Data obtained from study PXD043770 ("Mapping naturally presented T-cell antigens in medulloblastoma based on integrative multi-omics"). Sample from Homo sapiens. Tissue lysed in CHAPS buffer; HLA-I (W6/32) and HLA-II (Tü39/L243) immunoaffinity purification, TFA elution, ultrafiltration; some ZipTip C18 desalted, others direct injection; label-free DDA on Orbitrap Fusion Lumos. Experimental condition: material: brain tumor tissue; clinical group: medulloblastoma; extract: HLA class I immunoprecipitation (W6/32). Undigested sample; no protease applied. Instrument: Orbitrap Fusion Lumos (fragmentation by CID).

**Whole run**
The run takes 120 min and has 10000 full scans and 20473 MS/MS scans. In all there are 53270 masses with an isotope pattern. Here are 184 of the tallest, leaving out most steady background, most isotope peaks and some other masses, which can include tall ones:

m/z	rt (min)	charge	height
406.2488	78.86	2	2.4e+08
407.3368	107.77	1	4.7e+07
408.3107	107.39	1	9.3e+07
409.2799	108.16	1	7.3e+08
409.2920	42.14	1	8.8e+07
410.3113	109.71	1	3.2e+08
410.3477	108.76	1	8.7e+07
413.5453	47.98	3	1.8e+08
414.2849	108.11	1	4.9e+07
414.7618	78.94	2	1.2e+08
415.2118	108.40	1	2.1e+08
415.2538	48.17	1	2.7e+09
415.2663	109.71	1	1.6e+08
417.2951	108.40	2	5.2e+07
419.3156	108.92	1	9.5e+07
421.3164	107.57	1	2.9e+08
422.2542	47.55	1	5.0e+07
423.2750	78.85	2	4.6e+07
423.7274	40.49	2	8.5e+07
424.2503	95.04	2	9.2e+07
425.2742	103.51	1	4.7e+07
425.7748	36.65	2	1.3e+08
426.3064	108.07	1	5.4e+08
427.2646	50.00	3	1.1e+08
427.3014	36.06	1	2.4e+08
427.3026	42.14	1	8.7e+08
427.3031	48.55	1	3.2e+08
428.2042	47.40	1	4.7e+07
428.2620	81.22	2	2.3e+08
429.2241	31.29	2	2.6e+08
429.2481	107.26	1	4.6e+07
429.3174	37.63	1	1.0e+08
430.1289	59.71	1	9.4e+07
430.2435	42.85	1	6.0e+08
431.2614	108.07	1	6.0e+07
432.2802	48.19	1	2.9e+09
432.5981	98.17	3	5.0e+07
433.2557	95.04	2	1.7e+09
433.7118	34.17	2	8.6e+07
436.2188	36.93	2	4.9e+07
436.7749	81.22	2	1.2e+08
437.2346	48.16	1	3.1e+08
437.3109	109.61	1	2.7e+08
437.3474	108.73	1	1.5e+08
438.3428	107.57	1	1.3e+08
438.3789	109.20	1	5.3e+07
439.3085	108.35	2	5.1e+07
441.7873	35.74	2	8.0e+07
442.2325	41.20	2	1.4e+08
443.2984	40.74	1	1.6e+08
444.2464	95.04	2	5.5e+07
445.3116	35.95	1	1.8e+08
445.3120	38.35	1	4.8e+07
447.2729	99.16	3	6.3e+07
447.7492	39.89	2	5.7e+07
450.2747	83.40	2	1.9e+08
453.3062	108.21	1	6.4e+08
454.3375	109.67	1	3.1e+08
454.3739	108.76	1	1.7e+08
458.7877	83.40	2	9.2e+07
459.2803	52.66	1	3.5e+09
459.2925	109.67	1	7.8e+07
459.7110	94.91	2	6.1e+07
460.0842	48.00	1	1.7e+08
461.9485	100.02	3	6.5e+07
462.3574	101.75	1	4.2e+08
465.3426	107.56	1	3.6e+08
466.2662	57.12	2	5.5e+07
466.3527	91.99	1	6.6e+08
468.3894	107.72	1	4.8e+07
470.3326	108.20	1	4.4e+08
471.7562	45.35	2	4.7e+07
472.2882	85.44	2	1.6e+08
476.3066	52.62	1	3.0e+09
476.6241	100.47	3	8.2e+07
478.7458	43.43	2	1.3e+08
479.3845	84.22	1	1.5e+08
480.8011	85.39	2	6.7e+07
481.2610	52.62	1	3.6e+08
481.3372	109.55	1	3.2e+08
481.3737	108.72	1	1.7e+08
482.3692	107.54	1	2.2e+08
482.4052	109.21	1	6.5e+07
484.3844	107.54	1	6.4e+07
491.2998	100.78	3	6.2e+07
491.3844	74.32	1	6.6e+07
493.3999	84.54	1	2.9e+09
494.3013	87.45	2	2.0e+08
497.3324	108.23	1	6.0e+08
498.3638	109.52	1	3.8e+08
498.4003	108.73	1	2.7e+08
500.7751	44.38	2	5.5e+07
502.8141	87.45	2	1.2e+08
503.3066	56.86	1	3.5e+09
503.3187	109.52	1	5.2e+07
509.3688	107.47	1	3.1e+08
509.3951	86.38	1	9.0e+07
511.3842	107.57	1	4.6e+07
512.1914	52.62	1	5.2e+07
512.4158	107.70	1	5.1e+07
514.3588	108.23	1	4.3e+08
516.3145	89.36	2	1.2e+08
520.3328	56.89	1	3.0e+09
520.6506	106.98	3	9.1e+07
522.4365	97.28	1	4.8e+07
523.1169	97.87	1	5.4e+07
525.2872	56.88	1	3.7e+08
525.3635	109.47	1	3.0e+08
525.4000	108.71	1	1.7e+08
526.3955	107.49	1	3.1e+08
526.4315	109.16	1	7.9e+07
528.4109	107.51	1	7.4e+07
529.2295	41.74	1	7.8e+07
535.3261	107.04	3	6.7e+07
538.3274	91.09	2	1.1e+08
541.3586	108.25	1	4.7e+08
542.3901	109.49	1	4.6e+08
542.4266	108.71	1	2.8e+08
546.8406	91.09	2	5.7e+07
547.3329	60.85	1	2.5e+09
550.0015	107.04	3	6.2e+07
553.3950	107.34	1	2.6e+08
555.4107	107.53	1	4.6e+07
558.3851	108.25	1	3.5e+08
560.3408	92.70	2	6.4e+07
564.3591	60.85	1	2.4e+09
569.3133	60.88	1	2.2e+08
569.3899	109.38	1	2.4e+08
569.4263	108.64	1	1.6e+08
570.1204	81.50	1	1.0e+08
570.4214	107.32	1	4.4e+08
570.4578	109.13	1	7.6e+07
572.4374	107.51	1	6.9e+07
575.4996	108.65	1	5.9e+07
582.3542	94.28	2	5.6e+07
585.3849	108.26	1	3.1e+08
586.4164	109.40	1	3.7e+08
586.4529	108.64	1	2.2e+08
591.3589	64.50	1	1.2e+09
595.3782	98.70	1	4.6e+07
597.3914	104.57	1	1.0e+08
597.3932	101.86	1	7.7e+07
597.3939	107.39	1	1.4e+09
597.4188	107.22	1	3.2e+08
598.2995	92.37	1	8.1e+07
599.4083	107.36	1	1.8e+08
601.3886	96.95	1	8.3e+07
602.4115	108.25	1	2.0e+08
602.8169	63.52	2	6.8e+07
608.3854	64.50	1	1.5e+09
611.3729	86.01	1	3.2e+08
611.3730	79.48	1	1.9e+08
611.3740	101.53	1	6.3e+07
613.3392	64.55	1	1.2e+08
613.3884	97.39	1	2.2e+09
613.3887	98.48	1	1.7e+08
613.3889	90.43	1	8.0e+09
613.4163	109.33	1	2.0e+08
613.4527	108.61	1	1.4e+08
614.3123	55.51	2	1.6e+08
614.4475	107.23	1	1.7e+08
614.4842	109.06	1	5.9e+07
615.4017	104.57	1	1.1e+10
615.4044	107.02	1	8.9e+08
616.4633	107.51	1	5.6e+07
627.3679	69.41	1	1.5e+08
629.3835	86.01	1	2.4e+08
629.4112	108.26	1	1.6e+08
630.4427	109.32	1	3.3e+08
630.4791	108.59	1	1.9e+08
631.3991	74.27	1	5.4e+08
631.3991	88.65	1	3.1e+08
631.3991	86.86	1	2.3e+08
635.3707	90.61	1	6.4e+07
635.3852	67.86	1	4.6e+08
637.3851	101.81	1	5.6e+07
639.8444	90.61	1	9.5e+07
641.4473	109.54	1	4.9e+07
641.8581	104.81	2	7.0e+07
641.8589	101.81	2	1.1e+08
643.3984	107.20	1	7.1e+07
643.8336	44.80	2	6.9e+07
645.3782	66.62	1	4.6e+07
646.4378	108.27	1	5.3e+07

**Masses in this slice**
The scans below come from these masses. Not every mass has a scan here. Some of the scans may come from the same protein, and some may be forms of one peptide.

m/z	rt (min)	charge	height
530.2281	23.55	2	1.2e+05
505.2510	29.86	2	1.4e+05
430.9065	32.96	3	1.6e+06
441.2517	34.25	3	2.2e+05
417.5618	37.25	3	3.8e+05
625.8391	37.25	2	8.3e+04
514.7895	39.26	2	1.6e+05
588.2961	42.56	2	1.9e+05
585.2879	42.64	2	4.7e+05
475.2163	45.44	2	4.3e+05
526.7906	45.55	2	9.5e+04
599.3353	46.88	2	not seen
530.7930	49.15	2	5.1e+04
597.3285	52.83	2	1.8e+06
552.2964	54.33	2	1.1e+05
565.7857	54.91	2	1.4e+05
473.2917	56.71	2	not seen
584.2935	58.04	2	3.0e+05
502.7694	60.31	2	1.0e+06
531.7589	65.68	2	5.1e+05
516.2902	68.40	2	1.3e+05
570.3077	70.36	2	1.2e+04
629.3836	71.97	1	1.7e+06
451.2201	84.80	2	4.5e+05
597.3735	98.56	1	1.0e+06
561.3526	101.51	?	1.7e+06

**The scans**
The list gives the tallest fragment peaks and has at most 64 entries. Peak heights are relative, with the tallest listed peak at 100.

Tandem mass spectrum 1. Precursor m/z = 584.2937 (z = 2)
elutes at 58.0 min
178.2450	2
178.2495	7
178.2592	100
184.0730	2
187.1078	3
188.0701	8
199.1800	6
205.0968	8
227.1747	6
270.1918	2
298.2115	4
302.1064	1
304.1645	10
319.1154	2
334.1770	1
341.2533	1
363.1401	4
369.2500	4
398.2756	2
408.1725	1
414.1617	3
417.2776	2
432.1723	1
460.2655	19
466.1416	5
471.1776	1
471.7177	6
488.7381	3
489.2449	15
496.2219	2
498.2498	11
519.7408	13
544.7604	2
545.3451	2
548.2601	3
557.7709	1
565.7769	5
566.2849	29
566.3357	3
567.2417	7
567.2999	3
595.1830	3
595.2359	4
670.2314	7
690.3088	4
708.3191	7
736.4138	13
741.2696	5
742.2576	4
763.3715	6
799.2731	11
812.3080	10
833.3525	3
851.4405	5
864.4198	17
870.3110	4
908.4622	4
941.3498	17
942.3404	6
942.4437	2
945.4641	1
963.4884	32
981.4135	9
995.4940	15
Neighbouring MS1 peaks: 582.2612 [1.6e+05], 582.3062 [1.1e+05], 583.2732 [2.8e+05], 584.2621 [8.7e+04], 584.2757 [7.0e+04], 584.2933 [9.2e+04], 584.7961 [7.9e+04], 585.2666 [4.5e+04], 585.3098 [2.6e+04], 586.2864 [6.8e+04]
Fragment annotation: 205.0968 -> y1, 304.1645 -> y2, 414.1617 -> b5-H2O, 432.1723 -> b5, 460.2655 -> y3, 489.2449 -> y8-H2O^2+, 498.2498 -> y8^2+, 567.2417 -> a6, 595.2359 -> b6, 690.3088 -> b7-H2O, 708.3191 -> b7, 736.4138 -> y5, 851.4405 -> y6, 864.4198 -> b8, 908.4622 -> y7, 963.4884 -> b9, 995.4940 -> y8
Suggested sequence: ATSGDYLRVW
Estimated confidence: 99%

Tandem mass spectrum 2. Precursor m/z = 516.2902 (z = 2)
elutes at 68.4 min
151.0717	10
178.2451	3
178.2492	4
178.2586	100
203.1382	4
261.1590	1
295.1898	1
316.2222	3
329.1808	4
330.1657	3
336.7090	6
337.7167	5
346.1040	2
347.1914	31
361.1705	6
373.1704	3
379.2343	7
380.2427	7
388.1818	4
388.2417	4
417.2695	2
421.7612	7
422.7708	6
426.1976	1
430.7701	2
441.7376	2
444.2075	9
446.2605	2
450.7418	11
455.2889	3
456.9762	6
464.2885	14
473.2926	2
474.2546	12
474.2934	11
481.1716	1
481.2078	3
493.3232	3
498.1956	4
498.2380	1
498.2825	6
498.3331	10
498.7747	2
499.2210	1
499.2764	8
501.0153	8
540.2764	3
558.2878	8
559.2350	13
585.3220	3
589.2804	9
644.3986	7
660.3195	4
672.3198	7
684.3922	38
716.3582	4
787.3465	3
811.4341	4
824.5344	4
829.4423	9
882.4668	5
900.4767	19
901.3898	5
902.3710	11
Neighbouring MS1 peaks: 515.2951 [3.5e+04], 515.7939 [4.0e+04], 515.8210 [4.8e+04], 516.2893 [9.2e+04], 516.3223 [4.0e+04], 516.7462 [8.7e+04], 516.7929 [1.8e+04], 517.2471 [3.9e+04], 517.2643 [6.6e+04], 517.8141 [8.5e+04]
Fragment annotation: 203.1382 -> y2, 316.2222 -> y3, 388.1818 -> b5, 417.2695 -> y4, 474.2934 -> y5, 540.2764 -> b7-H2O, 558.2878 -> b7, 644.3986 -> y7, 716.3582 -> b9, 811.4341 -> b10-H2O, 829.4423 -> b10, 882.4668 -> b11-H2O, 900.4767 -> b11
Suggested sequence: SVGGSGLGTLAL
Estimated confidence: 99%

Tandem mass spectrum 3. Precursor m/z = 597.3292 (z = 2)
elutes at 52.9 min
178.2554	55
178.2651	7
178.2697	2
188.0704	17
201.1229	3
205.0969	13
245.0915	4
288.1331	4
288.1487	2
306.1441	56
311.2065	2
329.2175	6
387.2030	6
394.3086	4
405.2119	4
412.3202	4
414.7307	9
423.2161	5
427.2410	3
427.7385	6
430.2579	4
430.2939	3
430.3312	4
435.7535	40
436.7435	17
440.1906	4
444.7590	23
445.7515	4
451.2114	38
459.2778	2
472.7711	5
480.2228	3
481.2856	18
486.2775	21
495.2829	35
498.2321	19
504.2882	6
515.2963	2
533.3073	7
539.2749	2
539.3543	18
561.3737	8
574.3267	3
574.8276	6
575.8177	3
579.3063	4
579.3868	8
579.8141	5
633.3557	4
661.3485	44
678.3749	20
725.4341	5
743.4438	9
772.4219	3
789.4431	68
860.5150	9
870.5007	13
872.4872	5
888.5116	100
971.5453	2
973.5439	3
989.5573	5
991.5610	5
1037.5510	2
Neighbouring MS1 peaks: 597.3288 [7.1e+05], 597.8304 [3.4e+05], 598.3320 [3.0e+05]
Fragment annotation: 201.1229 -> internal VT, 205.0969 -> y1, 288.1331 -> y2-H2O, 288.1487 -> b2, 306.1441 -> y2, 311.2065 -> internal KVT-H2O, 329.2175 -> internal KVT, 387.2030 -> y3-H2O, 405.2119 -> y3, 423.2161 -> a3, 435.7535 -> b7-H2O^2+, 444.7590 -> b7^2+, 451.2114 -> b3, 486.2775 -> b8-H2O^2+, 495.2829 -> b8^2+, 515.2963 -> y4-H2O, 533.3073 -> y4, 539.3543 -> internal PLKVT, 633.3557 -> a5, 661.3485 -> b5, 725.4341 -> y6-H2O, 743.4438 -> y6, 772.4219 -> b6-NH3, 789.4431 -> b6, 860.5150 -> a7, 870.5007 -> b7-H2O, 888.5116 -> b7, 971.5453 -> b8-H2O, 989.5573 -> b8, 1037.5510 -> y8
Suggested sequence: RMYPLKVTW
Estimated confidence: 99%

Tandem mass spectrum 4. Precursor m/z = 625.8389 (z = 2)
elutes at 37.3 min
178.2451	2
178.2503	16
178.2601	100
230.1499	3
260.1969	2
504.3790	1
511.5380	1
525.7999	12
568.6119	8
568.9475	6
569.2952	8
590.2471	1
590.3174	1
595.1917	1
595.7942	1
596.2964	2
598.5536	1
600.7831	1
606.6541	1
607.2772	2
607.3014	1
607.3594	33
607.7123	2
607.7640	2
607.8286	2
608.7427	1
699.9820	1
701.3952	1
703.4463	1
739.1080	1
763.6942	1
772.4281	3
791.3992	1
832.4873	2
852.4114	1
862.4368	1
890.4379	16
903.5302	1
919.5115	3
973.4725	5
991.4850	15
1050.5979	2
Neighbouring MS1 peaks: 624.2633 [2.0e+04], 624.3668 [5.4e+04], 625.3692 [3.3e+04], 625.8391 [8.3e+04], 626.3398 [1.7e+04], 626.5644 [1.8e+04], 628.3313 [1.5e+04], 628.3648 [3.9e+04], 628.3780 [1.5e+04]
Fragment annotation: 260.1969 -> y2, 525.7999 -> y9^2+, 590.3174 -> y10^2+, 703.4463 -> y6, 832.4873 -> y7, 862.4368 -> a8, 890.4379 -> b8, 903.5302 -> y8, 973.4725 -> b9-H2O, 991.4850 -> b9, 1050.5979 -> y9
Suggested sequence: AEFAERSVTKL
Estimated confidence: 99%

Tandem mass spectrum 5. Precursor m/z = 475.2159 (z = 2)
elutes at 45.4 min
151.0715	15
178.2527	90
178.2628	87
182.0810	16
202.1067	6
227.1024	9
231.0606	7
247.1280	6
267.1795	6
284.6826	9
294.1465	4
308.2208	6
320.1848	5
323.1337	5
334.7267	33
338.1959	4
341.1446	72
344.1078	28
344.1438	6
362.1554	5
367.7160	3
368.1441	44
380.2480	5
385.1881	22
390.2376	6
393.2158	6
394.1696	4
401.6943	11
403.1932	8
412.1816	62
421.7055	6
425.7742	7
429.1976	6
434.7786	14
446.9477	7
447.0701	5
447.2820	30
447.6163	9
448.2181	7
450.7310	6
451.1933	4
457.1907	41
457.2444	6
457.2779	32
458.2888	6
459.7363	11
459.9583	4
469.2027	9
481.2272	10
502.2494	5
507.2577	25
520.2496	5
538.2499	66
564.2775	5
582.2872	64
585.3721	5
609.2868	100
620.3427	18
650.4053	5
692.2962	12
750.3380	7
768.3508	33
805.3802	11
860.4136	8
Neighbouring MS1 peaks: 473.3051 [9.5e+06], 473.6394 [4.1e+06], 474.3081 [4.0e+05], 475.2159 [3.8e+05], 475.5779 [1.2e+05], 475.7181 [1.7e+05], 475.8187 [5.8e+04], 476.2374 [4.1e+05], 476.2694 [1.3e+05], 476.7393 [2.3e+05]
Fragment annotation: 182.0810 -> y1, 227.1024 -> internal PE, 323.1337 -> b4-H2O, 341.1446 -> b4, 368.1441 -> y3, 394.1696 -> b5-H2O, 412.1816 -> b5, 451.1933 -> b6-H2O, 469.2027 -> b6, 481.2272 -> y4, 538.2499 -> y5, 564.2775 -> b7-H2O, 582.2872 -> b7, 609.2868 -> y6, 750.3380 -> b9-H2O, 768.3508 -> b9
Suggested sequence: GGPEAGLGEY
Estimated confidence: 99%
Looks chimeric with: REYQDLLNVKM[Oxidation] (3+, m/z 475.58): 294.1465 -> y2, 393.2158 -> y3, 507.2577 -> y4, 620.3427 -> y5, 692.2962 -> b5, 805.3802 -> b6

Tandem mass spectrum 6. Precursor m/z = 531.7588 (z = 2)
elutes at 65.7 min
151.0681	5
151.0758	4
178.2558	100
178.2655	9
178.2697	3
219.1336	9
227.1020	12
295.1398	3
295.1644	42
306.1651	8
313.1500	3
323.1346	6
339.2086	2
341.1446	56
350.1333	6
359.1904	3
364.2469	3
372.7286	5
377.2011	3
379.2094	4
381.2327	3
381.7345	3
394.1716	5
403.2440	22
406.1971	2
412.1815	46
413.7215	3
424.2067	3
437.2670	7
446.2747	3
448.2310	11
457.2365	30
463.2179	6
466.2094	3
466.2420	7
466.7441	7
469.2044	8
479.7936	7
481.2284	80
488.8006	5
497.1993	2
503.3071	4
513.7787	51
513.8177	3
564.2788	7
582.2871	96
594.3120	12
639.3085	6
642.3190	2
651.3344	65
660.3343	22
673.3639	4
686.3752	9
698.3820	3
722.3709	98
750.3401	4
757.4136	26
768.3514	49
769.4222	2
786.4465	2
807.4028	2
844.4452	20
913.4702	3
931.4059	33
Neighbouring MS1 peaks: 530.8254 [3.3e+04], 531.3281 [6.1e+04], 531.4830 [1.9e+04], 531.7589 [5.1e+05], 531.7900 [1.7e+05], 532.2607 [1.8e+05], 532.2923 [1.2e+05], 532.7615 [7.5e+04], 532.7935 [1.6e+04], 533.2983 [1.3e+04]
Relative to scan 5, this peptide measures about 113.09 Da heavier. The peaks in common include that scan's b4, b5, b6, b7 and b9. Moved by the same mass: scan 5's y1 to 295.1644 (y2 here), y3 to 481.2284 (y4 here), y4 to 594.3120 (y5 here), y5 to 651.3344 (y6 here), y6 to 722.3709 (y7 here).
Fragment annotation: 227.1020 -> internal PE, 295.1644 -> y2, 313.1500 -> a4, 323.1346 -> b4-H2O, 341.1446 -> b4, 350.1333 -> internal GEY, 394.1716 -> b5-H2O, 406.1971 -> y3-H2O, 412.1815 -> b5, 424.2067 -> y3, 463.2179 -> y4-H2O, 469.2044 -> b6, 481.2284 -> y4, 564.2788 -> b7-H2O, 582.2871 -> b7, 594.3120 -> y5, 639.3085 -> b8, 651.3344 -> y6, 722.3709 -> y7, 750.3401 -> b9-H2O, 768.3514 -> b9, 931.4059 -> b10
Suggested sequence: GGPEAGLGEYL
Estimated confidence: 99%
Looks chimeric with: RVFPWASSL (2+, m/z 531.79): 219.1336 -> y2, 306.1651 -> y3, 377.2011 -> y4, 403.2440 -> b3, 660.3343 -> y6, 686.3752 -> b5, 757.4136 -> b6, 807.4028 -> y7, 844.4452 -> b7

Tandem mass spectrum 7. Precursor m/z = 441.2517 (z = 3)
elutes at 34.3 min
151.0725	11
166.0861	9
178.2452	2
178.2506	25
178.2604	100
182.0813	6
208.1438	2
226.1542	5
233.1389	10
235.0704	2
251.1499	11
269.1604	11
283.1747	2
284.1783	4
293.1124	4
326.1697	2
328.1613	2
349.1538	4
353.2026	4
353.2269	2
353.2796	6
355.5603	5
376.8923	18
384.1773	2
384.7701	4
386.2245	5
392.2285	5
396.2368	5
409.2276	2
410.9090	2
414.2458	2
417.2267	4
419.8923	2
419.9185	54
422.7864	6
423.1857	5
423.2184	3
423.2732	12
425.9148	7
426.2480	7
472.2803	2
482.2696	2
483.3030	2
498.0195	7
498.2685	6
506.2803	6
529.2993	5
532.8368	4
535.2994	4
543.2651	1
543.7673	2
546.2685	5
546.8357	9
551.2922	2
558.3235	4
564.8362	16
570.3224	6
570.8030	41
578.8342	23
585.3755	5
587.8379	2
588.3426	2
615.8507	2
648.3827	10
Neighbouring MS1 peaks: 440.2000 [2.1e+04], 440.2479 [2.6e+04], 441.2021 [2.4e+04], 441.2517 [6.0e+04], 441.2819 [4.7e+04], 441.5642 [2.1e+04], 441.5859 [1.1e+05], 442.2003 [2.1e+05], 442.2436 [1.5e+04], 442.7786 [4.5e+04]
Fragment annotation: 166.0861 -> y1, 353.2269 -> b3-CH4SO, 417.2267 -> b3, 419.9185 -> prec-CH4SO^3+, 472.2803 -> b7^2+, 482.2696 -> b4-CH4SO, 529.2993 -> b8^2+, 535.2994 -> y4, 546.2685 -> b4, 570.3224 -> b9-NH3^2+, 578.8342 -> b9^2+, 648.3827 -> y5
Suggested sequence: RIM[Oxidation]EKIRNVF
Estimated confidence: 90%

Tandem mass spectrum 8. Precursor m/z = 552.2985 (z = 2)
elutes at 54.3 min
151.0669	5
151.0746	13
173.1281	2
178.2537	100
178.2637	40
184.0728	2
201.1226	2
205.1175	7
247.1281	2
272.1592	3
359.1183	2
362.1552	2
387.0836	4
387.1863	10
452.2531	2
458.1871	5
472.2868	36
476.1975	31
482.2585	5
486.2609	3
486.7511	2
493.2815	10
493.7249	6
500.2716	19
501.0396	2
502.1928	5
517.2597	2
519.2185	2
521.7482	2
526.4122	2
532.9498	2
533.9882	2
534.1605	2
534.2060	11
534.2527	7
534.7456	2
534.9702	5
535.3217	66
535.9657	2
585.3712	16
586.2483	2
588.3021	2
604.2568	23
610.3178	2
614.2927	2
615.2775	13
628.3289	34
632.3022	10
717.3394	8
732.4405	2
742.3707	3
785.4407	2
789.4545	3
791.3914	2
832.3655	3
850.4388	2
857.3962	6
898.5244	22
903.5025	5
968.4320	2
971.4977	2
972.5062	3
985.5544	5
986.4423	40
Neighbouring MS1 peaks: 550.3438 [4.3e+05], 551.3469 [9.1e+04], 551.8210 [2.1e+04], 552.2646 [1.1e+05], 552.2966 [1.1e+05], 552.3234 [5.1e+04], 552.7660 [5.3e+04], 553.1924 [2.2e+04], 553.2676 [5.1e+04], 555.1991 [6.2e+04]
Fragment annotation: 452.2531 -> y8^2+, 472.2868 -> y4, 486.7511 -> b9^2+, 502.1928 -> b5-NH3, 519.2185 -> b5, 585.3712 -> y5, 614.2927 -> b6-H2O, 615.2775 -> b6-NH3, 632.3022 -> b6, 732.4405 -> y6, 789.4545 -> y7, 903.5025 -> y8
Suggested sequence: AENGFLPSRL
Estimated confidence: 99%
Looks chimeric with: SLADLQNDEV (2+, m/z 552.27): 201.1226 -> b2, 247.1281 -> y2, 272.1592 -> b3, 362.1552 -> y3, 387.1863 -> b4, 476.1975 -> y4, 500.2716 -> b5, 604.2568 -> y5, 628.3289 -> b6, 717.3394 -> y6, 742.3707 -> b7, 832.3655 -> y7, 857.3962 -> b8, 986.4423 -> b9

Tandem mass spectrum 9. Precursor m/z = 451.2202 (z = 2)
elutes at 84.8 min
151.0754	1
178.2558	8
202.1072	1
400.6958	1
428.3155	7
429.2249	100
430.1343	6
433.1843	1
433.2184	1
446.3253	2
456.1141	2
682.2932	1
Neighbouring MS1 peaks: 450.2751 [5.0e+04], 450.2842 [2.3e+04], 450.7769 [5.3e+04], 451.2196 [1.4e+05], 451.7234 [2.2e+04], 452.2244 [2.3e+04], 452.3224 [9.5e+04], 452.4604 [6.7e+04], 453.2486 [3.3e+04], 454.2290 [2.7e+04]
Fragment annotation: no assignments
Suggested sequence: no reliable match

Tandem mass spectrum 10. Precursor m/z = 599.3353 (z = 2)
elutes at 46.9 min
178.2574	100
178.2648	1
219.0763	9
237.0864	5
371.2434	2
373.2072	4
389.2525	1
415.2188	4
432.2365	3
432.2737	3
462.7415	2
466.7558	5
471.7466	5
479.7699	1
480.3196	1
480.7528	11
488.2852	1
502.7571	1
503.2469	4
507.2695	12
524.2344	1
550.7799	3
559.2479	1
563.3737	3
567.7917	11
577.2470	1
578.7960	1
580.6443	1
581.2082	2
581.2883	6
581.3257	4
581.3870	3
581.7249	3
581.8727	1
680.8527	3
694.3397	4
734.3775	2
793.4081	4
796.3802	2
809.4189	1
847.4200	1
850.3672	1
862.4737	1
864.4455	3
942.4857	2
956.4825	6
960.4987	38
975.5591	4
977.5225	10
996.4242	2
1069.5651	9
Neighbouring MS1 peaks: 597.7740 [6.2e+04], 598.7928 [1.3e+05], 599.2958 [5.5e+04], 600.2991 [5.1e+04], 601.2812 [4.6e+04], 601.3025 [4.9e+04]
Fragment annotation: 371.2434 -> b3-H2O, 389.2525 -> b3, 479.7699 -> b9-NH3^2+, 488.2852 -> b9^2+, 809.4189 -> y8, 862.4737 -> b8, 956.4825 -> y9, 975.5591 -> b9, 1069.5651 -> y10
Suggested sequence: KLFKNSSGLGF
Estimated confidence: 90%

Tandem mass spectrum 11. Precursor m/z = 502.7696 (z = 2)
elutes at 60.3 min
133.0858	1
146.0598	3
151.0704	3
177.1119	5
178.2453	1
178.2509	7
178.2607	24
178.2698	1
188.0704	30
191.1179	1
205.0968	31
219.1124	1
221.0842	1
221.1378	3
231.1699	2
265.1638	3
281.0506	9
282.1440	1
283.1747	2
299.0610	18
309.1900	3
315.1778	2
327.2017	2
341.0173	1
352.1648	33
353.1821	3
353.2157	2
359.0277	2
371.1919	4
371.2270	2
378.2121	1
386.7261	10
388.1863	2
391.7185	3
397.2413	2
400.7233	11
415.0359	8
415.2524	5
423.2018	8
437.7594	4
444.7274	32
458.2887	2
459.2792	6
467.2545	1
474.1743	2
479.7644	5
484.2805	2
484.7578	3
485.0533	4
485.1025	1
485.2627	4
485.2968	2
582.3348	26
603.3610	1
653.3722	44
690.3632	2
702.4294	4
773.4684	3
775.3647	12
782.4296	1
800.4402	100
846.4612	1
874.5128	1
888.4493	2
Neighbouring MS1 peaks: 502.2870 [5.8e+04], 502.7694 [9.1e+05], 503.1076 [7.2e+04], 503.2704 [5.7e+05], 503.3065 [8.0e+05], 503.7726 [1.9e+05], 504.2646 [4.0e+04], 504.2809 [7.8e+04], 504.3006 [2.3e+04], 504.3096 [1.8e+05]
Fragment annotation: 191.1179 -> internal AF-CO, 205.0968 -> y1, 219.1124 -> internal AF, 315.1778 -> b3, 352.1648 -> y2, 391.7185 -> b8-H2O^2+, 400.7233 -> b8^2+, 423.2018 -> y3, 467.2545 -> y8^2+, 582.3348 -> b6, 653.3722 -> b7, 690.3632 -> y6, 782.4296 -> b8-H2O, 800.4402 -> b8, 846.4612 -> y7
Suggested sequence: ASRGPIAFW
Estimated confidence: 99%

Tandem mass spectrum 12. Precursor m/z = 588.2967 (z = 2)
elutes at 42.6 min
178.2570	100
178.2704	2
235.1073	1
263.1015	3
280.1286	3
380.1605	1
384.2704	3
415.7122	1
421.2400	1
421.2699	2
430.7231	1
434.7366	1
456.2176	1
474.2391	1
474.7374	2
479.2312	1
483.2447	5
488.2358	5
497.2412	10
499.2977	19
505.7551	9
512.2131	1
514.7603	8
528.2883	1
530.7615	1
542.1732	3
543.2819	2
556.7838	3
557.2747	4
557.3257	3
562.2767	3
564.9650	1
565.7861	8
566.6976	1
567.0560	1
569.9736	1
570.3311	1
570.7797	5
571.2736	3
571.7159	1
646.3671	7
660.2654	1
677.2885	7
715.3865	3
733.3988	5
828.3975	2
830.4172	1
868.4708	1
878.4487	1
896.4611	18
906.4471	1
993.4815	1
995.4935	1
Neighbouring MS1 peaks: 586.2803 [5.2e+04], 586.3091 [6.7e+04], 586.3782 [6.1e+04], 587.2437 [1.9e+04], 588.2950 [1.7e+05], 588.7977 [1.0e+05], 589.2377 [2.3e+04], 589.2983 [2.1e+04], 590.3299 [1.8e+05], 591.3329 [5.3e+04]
Fragment annotation: 263.1015 -> y2-NH3, 280.1286 -> y2, 384.2704 -> b3, 497.2412 -> b8-NH3^2+, 499.2977 -> b4, 505.7551 -> b8^2+, 512.2131 -> y4-H2O, 646.3671 -> b5, 660.2654 -> y5-NH3, 677.2885 -> y5, 715.3865 -> b6-H2O, 733.3988 -> b6, 868.4708 -> a7, 878.4487 -> b7-H2O, 896.4611 -> b7, 993.4815 -> b8-NH3
Suggested sequence: RVKDFSYNF
Estimated confidence: 99%

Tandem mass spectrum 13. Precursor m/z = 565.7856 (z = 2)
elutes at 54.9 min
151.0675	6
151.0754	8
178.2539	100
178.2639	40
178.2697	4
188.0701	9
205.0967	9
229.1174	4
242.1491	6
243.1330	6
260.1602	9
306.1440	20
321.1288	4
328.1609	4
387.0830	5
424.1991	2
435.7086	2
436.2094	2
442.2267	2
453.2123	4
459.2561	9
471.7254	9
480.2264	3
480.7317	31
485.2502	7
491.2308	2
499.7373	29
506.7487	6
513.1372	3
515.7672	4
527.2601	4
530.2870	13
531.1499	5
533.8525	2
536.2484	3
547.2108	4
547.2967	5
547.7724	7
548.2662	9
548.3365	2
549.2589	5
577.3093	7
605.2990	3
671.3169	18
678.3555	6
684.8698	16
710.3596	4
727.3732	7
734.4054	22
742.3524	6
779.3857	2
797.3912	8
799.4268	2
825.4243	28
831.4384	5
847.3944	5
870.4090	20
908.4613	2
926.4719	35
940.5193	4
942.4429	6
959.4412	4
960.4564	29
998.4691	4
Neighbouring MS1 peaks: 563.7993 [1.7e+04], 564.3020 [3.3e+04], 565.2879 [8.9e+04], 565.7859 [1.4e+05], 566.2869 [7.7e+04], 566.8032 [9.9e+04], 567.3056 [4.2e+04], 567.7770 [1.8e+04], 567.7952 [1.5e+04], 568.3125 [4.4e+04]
Fragment annotation: 205.0967 -> y1, 306.1440 -> y2, 453.2123 -> y3, 471.7254 -> y7-H2O^2+, 480.7317 -> y7^2+, 536.2484 -> y4-H2O, 577.3093 -> b5, 678.3555 -> b6, 710.3596 -> y5, 779.3857 -> y6-H2O, 797.3912 -> y6, 825.4243 -> b7, 908.4613 -> b8-H2O, 926.4719 -> b8, 942.4429 -> y7-H2O, 960.4564 -> y7
Suggested sequence: AVYSRTFTW
Estimated confidence: 99%

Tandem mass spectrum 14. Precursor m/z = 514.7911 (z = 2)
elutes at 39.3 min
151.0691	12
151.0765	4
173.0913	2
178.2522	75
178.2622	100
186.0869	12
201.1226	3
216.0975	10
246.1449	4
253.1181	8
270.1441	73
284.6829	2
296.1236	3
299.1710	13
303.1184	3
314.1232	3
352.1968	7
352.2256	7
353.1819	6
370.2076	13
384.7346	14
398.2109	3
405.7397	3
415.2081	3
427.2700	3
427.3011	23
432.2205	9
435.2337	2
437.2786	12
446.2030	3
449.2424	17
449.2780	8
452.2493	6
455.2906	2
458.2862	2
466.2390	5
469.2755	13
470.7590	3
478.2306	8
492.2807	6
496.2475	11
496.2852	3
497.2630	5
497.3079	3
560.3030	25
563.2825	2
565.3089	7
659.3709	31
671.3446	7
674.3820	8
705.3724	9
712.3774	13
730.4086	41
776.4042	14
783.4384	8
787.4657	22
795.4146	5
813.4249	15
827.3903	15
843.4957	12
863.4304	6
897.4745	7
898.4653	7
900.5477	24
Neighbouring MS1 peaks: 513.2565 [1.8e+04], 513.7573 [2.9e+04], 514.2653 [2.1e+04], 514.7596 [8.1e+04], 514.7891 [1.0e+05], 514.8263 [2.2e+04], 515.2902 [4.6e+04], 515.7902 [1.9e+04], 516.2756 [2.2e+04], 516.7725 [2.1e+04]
Fragment annotation: 186.0869 -> b2, 246.1449 -> y2, 299.1710 -> b3, 352.1968 -> b4-H2O, 353.1819 -> b4-NH3, 370.2076 -> b4, 449.2424 -> b9^2+, 452.2493 -> b5-NH3, 469.2755 -> b5, 470.7590 -> y9-NH3^2+, 560.3030 -> y5, 659.3709 -> y6, 730.4086 -> y7, 783.4384 -> b8, 843.4957 -> y8, 897.4745 -> b9
Suggested sequence: ANIAVDKANL
Estimated confidence: 99%
Looks chimeric with: SQTFVNPHV (2+, m/z 514.76): 216.0975 -> b2, 466.2390 -> y4, 563.2825 -> b5, 565.3089 -> y5, 712.3774 -> y6, 813.4249 -> y7

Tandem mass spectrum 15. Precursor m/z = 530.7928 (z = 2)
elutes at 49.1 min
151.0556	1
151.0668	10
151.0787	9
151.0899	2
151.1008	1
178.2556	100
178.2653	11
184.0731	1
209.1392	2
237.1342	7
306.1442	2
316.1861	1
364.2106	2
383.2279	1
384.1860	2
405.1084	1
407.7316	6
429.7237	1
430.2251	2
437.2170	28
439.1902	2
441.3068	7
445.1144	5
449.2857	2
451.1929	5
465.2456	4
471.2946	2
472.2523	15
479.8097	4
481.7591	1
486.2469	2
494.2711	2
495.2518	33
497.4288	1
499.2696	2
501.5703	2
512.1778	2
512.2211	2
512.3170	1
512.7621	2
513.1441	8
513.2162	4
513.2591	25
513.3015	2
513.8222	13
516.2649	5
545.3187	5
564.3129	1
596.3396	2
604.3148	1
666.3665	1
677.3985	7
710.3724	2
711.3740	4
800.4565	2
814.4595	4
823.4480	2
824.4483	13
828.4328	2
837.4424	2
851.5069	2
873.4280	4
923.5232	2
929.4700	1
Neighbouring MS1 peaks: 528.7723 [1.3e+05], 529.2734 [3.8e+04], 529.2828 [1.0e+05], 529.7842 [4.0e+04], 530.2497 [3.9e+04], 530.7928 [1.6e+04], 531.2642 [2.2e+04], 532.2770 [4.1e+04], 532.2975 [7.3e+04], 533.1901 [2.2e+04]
Fragment annotation: 209.1392 -> a2, 237.1342 -> b2, 384.1860 -> y3, 407.7316 -> b7^2+, 465.2456 -> b4, 472.2523 -> b8^2+, 564.3129 -> b5, 596.3396 -> y5, 677.3985 -> b6, 711.3740 -> y6, 814.4595 -> b7, 824.4483 -> y7, 923.5232 -> y8
Suggested sequence: HVLDVIHEV
Estimated confidence: 99%

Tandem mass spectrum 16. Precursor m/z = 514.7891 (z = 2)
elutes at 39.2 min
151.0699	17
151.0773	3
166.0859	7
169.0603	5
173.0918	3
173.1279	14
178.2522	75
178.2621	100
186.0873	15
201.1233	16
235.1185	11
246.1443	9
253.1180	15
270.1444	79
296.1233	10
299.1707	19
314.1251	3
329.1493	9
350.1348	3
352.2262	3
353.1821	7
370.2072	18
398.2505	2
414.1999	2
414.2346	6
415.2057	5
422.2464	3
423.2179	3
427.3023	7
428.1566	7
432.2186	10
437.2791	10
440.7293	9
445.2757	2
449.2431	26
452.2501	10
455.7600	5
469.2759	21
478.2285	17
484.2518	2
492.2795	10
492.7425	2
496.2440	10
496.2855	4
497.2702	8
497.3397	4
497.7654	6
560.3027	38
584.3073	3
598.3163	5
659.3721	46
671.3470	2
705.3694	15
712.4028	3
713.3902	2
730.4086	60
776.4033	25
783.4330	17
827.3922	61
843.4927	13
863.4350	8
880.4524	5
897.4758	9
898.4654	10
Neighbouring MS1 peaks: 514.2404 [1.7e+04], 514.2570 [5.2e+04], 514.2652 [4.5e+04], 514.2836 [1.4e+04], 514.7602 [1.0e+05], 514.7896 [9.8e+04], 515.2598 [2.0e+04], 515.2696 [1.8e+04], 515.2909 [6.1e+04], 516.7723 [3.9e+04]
The same precursor as scan 14 and at about the same time. Recurring here: that scan's b8, b9, b9^2+, y2, y5, y6, y7 and y8.
Fragment annotation: 169.0603 -> b2-NH3, 186.0873 -> b2, 246.1443 -> y2, 299.1707 -> b3, 353.1821 -> b4-NH3, 370.2072 -> b4, 414.2346 -> internal AVDK, 422.2464 -> y8^2+, 440.7293 -> b9-NH3^2+, 445.2757 -> y4, 449.2431 -> b9^2+, 452.2501 -> b5-NH3, 469.2759 -> b5, 560.3027 -> y5, 584.3073 -> b6, 659.3721 -> y6, 712.4028 -> b7, 730.4086 -> y7, 783.4330 -> b8, 843.4927 -> y8, 880.4524 -> b9-NH3, 897.4758 -> b9
Suggested sequence: ANIAVDKANL
Estimated confidence: 99%

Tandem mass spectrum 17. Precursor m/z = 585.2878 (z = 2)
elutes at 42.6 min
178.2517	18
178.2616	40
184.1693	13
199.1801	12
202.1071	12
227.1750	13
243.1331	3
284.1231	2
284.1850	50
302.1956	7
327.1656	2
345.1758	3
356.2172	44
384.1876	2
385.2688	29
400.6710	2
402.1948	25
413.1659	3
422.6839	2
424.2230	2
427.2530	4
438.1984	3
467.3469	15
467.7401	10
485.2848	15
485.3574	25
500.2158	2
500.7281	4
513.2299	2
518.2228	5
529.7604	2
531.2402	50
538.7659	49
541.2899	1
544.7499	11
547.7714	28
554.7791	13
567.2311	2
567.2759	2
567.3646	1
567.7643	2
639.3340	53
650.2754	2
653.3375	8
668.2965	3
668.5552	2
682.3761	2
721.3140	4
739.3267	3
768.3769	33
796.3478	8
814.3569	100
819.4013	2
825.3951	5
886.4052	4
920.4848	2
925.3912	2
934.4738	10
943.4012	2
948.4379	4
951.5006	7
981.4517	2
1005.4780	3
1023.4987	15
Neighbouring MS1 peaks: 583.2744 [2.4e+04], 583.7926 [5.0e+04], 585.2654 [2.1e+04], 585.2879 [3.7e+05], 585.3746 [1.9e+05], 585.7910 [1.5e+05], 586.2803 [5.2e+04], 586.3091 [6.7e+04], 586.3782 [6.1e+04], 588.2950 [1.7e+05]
Fragment annotation: 199.1801 -> a2, 227.1750 -> b2, 243.1331 -> internal IE, 284.1231 -> internal EPG, 327.1656 -> y4-H2O, 345.1758 -> y4, 356.2172 -> b3, 384.1876 -> y5-H2O, 402.1948 -> y5, 413.1659 -> internal EPGE, 513.2299 -> y6-H2O, 531.2402 -> y6, 639.3340 -> b6, 768.3769 -> b7, 796.3478 -> y9-H2O, 814.3569 -> y9, 825.3951 -> b8, 925.3912 -> y10-H2O, 943.4012 -> y10, 1005.4780 -> b10-H2O, 1023.4987 -> b10
Suggested sequence: IIEPGEEGPTAG
Estimated confidence: 99%

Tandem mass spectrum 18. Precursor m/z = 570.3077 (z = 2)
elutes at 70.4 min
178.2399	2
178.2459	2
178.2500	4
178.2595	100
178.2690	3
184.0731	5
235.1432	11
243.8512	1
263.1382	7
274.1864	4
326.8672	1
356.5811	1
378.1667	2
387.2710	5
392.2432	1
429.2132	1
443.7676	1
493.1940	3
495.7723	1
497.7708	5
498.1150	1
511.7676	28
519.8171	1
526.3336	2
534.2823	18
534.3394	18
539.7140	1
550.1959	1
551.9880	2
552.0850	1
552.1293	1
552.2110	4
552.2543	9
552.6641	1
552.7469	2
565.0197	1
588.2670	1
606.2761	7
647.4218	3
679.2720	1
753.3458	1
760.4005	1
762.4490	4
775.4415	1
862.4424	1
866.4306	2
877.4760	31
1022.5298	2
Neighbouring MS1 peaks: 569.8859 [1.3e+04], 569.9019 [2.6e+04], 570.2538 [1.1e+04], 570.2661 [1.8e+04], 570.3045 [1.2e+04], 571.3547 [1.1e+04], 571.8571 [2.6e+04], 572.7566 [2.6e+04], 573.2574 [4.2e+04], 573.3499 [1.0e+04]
Fragment annotation: 235.1432 -> a2, 263.1382 -> b2, 274.1864 -> y2, 378.1667 -> b3, 387.2710 -> y3, 493.1940 -> b4, 511.7676 -> b8^2+, 534.3394 -> y4, 588.2670 -> b5-H2O, 606.2761 -> b5, 647.4218 -> y5, 753.3458 -> b6, 762.4490 -> y6, 866.4306 -> b7, 877.4760 -> y7, 1022.5298 -> b8
Suggested sequence: YVDDIFLRV
Estimated confidence: 99%

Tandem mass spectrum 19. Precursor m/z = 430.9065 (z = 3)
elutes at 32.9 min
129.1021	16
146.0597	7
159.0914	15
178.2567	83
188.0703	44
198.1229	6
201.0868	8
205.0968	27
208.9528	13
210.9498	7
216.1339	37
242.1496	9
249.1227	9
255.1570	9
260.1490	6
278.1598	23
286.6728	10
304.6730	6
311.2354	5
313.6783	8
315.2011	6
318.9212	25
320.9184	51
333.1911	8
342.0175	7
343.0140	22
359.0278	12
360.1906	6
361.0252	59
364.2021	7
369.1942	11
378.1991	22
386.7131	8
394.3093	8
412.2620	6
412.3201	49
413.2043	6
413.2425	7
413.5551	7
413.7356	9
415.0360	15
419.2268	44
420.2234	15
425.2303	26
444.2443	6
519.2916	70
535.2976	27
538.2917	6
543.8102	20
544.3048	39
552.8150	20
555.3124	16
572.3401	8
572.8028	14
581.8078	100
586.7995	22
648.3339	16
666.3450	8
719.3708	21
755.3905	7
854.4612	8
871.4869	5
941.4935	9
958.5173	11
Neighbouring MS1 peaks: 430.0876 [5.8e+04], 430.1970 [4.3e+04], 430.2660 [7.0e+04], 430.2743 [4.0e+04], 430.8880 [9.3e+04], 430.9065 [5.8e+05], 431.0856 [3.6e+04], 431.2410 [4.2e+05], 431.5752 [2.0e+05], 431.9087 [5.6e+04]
Fragment annotation: 159.0914 -> imm(W), 198.1229 -> b2-H2O, 201.0868 -> internal AE, 205.0968 -> y1, 216.1339 -> b2, 260.1490 -> y4^2+, 278.1598 -> b5-NH3^2+, 286.6728 -> b5^2+, 313.6783 -> b6-NH3^2+, 315.2011 -> internal VSK, 333.1911 -> y2, 360.1906 -> y6^2+, 378.1991 -> b7-NH3^2+, 386.7131 -> b7^2+, 420.2234 -> y3, 425.2303 -> prec-NH3^3+, 444.2443 -> internal SKLD, 519.2916 -> y4, 535.2976 -> b10-NH3^2+, 538.2917 -> y9^2+, 543.8102 -> b10^2+, 555.3124 -> b5-NH3, 572.3401 -> b5, 572.8028 -> y10-H2O^2+, 581.8078 -> y10^2+, 648.3339 -> y5, 719.3708 -> y6, 755.3905 -> b7-NH3, 854.4612 -> b8-NH3, 871.4869 -> b8, 941.4935 -> b9-NH3, 958.5173 -> b9
Suggested sequence: KSKLDAEVSKW
Estimated confidence: 99%

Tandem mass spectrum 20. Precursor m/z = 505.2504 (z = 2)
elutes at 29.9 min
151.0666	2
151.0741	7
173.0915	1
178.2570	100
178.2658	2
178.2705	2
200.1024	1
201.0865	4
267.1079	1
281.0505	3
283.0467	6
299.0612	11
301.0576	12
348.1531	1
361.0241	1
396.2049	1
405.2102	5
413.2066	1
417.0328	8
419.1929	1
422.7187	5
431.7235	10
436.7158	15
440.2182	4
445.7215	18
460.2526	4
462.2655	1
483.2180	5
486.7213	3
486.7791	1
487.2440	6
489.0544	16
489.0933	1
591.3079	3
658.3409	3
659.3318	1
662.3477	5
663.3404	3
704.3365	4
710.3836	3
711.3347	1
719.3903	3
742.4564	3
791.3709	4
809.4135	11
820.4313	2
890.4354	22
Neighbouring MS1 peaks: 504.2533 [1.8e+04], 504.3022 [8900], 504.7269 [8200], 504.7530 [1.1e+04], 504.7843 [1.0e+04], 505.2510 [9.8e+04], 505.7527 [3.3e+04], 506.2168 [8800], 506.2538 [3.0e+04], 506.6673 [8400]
Relative to scan 4, the neutral mass is about 241.18 Da lighter. The peaks in common include scan 4's b8. Moved by the same mass, divided by the ion's charge: that scan's y6 to 462.2655 (y4 here), y7 to 591.3079 (y5 here), y8 to 662.3477 (y6 here), y9 to 809.4135 (y7 here), y9^2+ to 405.2102 (y7^2+ here).
Fragment annotation: 173.0915 -> a2, 201.0865 -> b2, 348.1531 -> b3, 396.2049 -> y7-H2O^2+, 405.2102 -> y7^2+, 419.1929 -> b4, 436.7158 -> b8-H2O^2+, 445.7215 -> b8^2+, 462.2655 -> y4, 591.3079 -> y5, 662.3477 -> y6, 704.3365 -> b6, 791.3709 -> b7, 809.4135 -> y7, 890.4354 -> b8
Suggested sequence: AEFAERSVT
Estimated confidence: 99%

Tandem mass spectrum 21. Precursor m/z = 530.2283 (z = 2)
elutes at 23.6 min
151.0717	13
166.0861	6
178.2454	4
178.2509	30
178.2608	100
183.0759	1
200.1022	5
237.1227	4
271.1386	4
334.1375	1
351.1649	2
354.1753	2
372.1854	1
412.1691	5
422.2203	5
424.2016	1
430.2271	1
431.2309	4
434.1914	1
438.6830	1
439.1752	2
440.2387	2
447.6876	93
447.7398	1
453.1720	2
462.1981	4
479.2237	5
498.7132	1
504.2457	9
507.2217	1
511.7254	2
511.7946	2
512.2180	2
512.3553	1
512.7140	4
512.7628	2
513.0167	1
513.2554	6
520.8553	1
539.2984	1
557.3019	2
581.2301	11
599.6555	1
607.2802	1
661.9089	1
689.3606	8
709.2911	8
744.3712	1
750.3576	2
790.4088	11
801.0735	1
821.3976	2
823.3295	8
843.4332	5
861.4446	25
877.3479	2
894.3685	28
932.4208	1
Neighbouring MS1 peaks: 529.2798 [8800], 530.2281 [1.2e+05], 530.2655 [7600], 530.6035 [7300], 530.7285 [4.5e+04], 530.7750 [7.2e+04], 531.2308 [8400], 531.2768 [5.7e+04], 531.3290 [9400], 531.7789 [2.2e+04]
Fragment annotation: 166.0861 -> y1, 200.1022 -> internal AQ, 237.1227 -> y2, 334.1375 -> y3-NH3, 351.1649 -> y3, 412.1691 -> b7^2+, 438.6830 -> b8-H2O^2+, 439.1752 -> b8-NH3^2+, 447.6876 -> b8^2+, 453.1720 -> b4, 462.1981 -> y4-NH3, 479.2237 -> y4, 581.2301 -> b5, 607.2802 -> y5, 709.2911 -> b6, 823.3295 -> b7, 877.3479 -> b8-NH3, 894.3685 -> b8
Suggested sequence: HDEAQQNAF
Estimated confidence: 99%

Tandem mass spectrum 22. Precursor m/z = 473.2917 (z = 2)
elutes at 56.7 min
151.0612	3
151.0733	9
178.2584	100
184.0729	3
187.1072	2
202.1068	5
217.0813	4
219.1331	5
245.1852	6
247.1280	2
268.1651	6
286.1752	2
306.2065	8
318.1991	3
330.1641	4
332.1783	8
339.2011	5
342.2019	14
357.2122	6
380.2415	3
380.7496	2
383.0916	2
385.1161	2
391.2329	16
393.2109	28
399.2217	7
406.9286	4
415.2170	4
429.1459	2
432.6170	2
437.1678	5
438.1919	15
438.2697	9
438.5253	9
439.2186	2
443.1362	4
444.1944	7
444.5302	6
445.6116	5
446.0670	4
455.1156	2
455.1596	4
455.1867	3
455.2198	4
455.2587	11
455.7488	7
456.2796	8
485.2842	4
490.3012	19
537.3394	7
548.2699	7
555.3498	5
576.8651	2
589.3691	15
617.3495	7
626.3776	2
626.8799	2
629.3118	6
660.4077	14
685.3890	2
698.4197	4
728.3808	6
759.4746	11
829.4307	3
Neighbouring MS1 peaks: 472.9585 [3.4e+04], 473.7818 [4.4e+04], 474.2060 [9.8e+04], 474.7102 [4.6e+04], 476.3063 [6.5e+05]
Fragment annotation: 187.1072 -> b2, 268.1651 -> b3-H2O, 286.1752 -> b3, 339.2011 -> b4-H2O, 357.2122 -> b4, 380.2415 -> y7^2+, 391.2329 -> y3, 438.2697 -> b5-H2O, 456.2796 -> b5, 490.3012 -> y4, 537.3394 -> b6-H2O, 555.3498 -> b6, 589.3691 -> y5, 660.4077 -> y6, 759.4746 -> y7
Suggested sequence: VSVAVVPKF
Estimated confidence: 99%

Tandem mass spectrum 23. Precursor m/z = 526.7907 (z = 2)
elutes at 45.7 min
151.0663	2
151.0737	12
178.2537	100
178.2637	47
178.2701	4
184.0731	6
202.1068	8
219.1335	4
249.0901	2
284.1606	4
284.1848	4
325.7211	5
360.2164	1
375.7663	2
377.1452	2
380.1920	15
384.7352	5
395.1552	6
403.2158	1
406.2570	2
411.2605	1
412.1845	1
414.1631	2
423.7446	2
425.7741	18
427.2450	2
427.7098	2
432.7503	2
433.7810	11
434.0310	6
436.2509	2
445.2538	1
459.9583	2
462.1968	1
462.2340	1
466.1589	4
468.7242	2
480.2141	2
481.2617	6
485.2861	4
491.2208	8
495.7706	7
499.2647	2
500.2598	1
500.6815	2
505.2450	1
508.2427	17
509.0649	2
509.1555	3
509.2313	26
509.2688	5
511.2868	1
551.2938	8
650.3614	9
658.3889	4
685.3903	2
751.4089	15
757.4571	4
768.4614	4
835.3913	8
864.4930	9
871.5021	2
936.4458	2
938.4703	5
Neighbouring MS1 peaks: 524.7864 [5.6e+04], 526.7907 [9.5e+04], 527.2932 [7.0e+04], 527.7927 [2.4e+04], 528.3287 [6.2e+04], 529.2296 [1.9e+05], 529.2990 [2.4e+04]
Fragment annotation: 284.1606 -> b3-H2O, 403.2158 -> b4, 423.7446 -> y7-H2O^2+, 427.2450 -> b8-H2O^2+, 432.7503 -> y7^2+, 436.2509 -> b8^2+, 551.2938 -> y4, 650.3614 -> y5, 658.3889 -> b6, 751.4089 -> y6, 757.4571 -> b7, 864.4930 -> y7, 871.5021 -> b8
Suggested sequence: TSLTVRVNY
Estimated confidence: 90%

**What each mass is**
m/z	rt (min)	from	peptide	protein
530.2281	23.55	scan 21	HDEAQQNAF	spa of Staphylococcus aureus, a contaminant
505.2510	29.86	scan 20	AEFAERSVT	TPM1
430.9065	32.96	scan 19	KSKLDAEVSKW	CTNNA1
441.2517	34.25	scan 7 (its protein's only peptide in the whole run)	RIM[Oxidation]EKIRNVF	SLFN5 (rests on one peptide)
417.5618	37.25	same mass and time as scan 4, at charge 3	AEFAERSVTKL	TPM1
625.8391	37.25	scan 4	AEFAERSVTKL	TPM1
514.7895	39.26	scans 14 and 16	ANIAVDKANL	HLA-DRA
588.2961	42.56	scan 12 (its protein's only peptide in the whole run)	RVKDFSYNF	TLR4 (rests on one peptide)
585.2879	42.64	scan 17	IIEPGEEGPTAG	AGER
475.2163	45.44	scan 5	GGPEAGLGEY	FTL
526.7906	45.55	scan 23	TSLTVRVNY	A2M
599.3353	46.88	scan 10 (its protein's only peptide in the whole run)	KLFKNSSGLGF	PTPN13 (rests on one peptide)
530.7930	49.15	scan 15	HVLDVIHEV	TRIO
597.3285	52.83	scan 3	RMYPLKVTW	ATP1A2
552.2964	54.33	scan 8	AENGFLPSRL	ATP1A2
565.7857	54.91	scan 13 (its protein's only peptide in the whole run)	AVYSRTFTW	MYO1C (rests on one peptide)
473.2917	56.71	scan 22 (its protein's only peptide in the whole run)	VSVAVVPKF	IRAG1 (rests on one peptide)
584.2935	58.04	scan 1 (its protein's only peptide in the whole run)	ATSGDYLRVW	DCAF7 (rests on one peptide)
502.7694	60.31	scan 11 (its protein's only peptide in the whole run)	ASRGPIAFW	MAGED2 (rests on one peptide)
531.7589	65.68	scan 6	GGPEAGLGEYL	FTL
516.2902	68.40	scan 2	SVGGSGLGTLAL	AGER
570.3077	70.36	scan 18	YVDDIFLRV	ABCA1
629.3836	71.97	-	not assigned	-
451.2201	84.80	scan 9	not assigned	-
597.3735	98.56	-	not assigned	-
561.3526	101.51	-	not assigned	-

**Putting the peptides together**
- Scans 2 and 17: 2 peptides of Advanced glycosylation end product-specific receptor (AGER, Q15109). These scans cover residues 320-343 of its 404 residues.
- Scans 3 and 8: 2 peptides of Sodium/potassium-transporting ATPase subunit alpha-2 (ATP1A2, P50993). These scans cover residues 871-880 and 976-984 of its 1020 residues.
- Scans 4 and 20: 2 peptides of Tropomyosin alpha-1 chain (TPM1, P09493). These scans cover residues 239-249 of its 284 residues.
- Scans 5 and 6: 2 peptides of Ferritin light chain (FTL, P02792). These scans cover residues 156-166 of its 175 residues.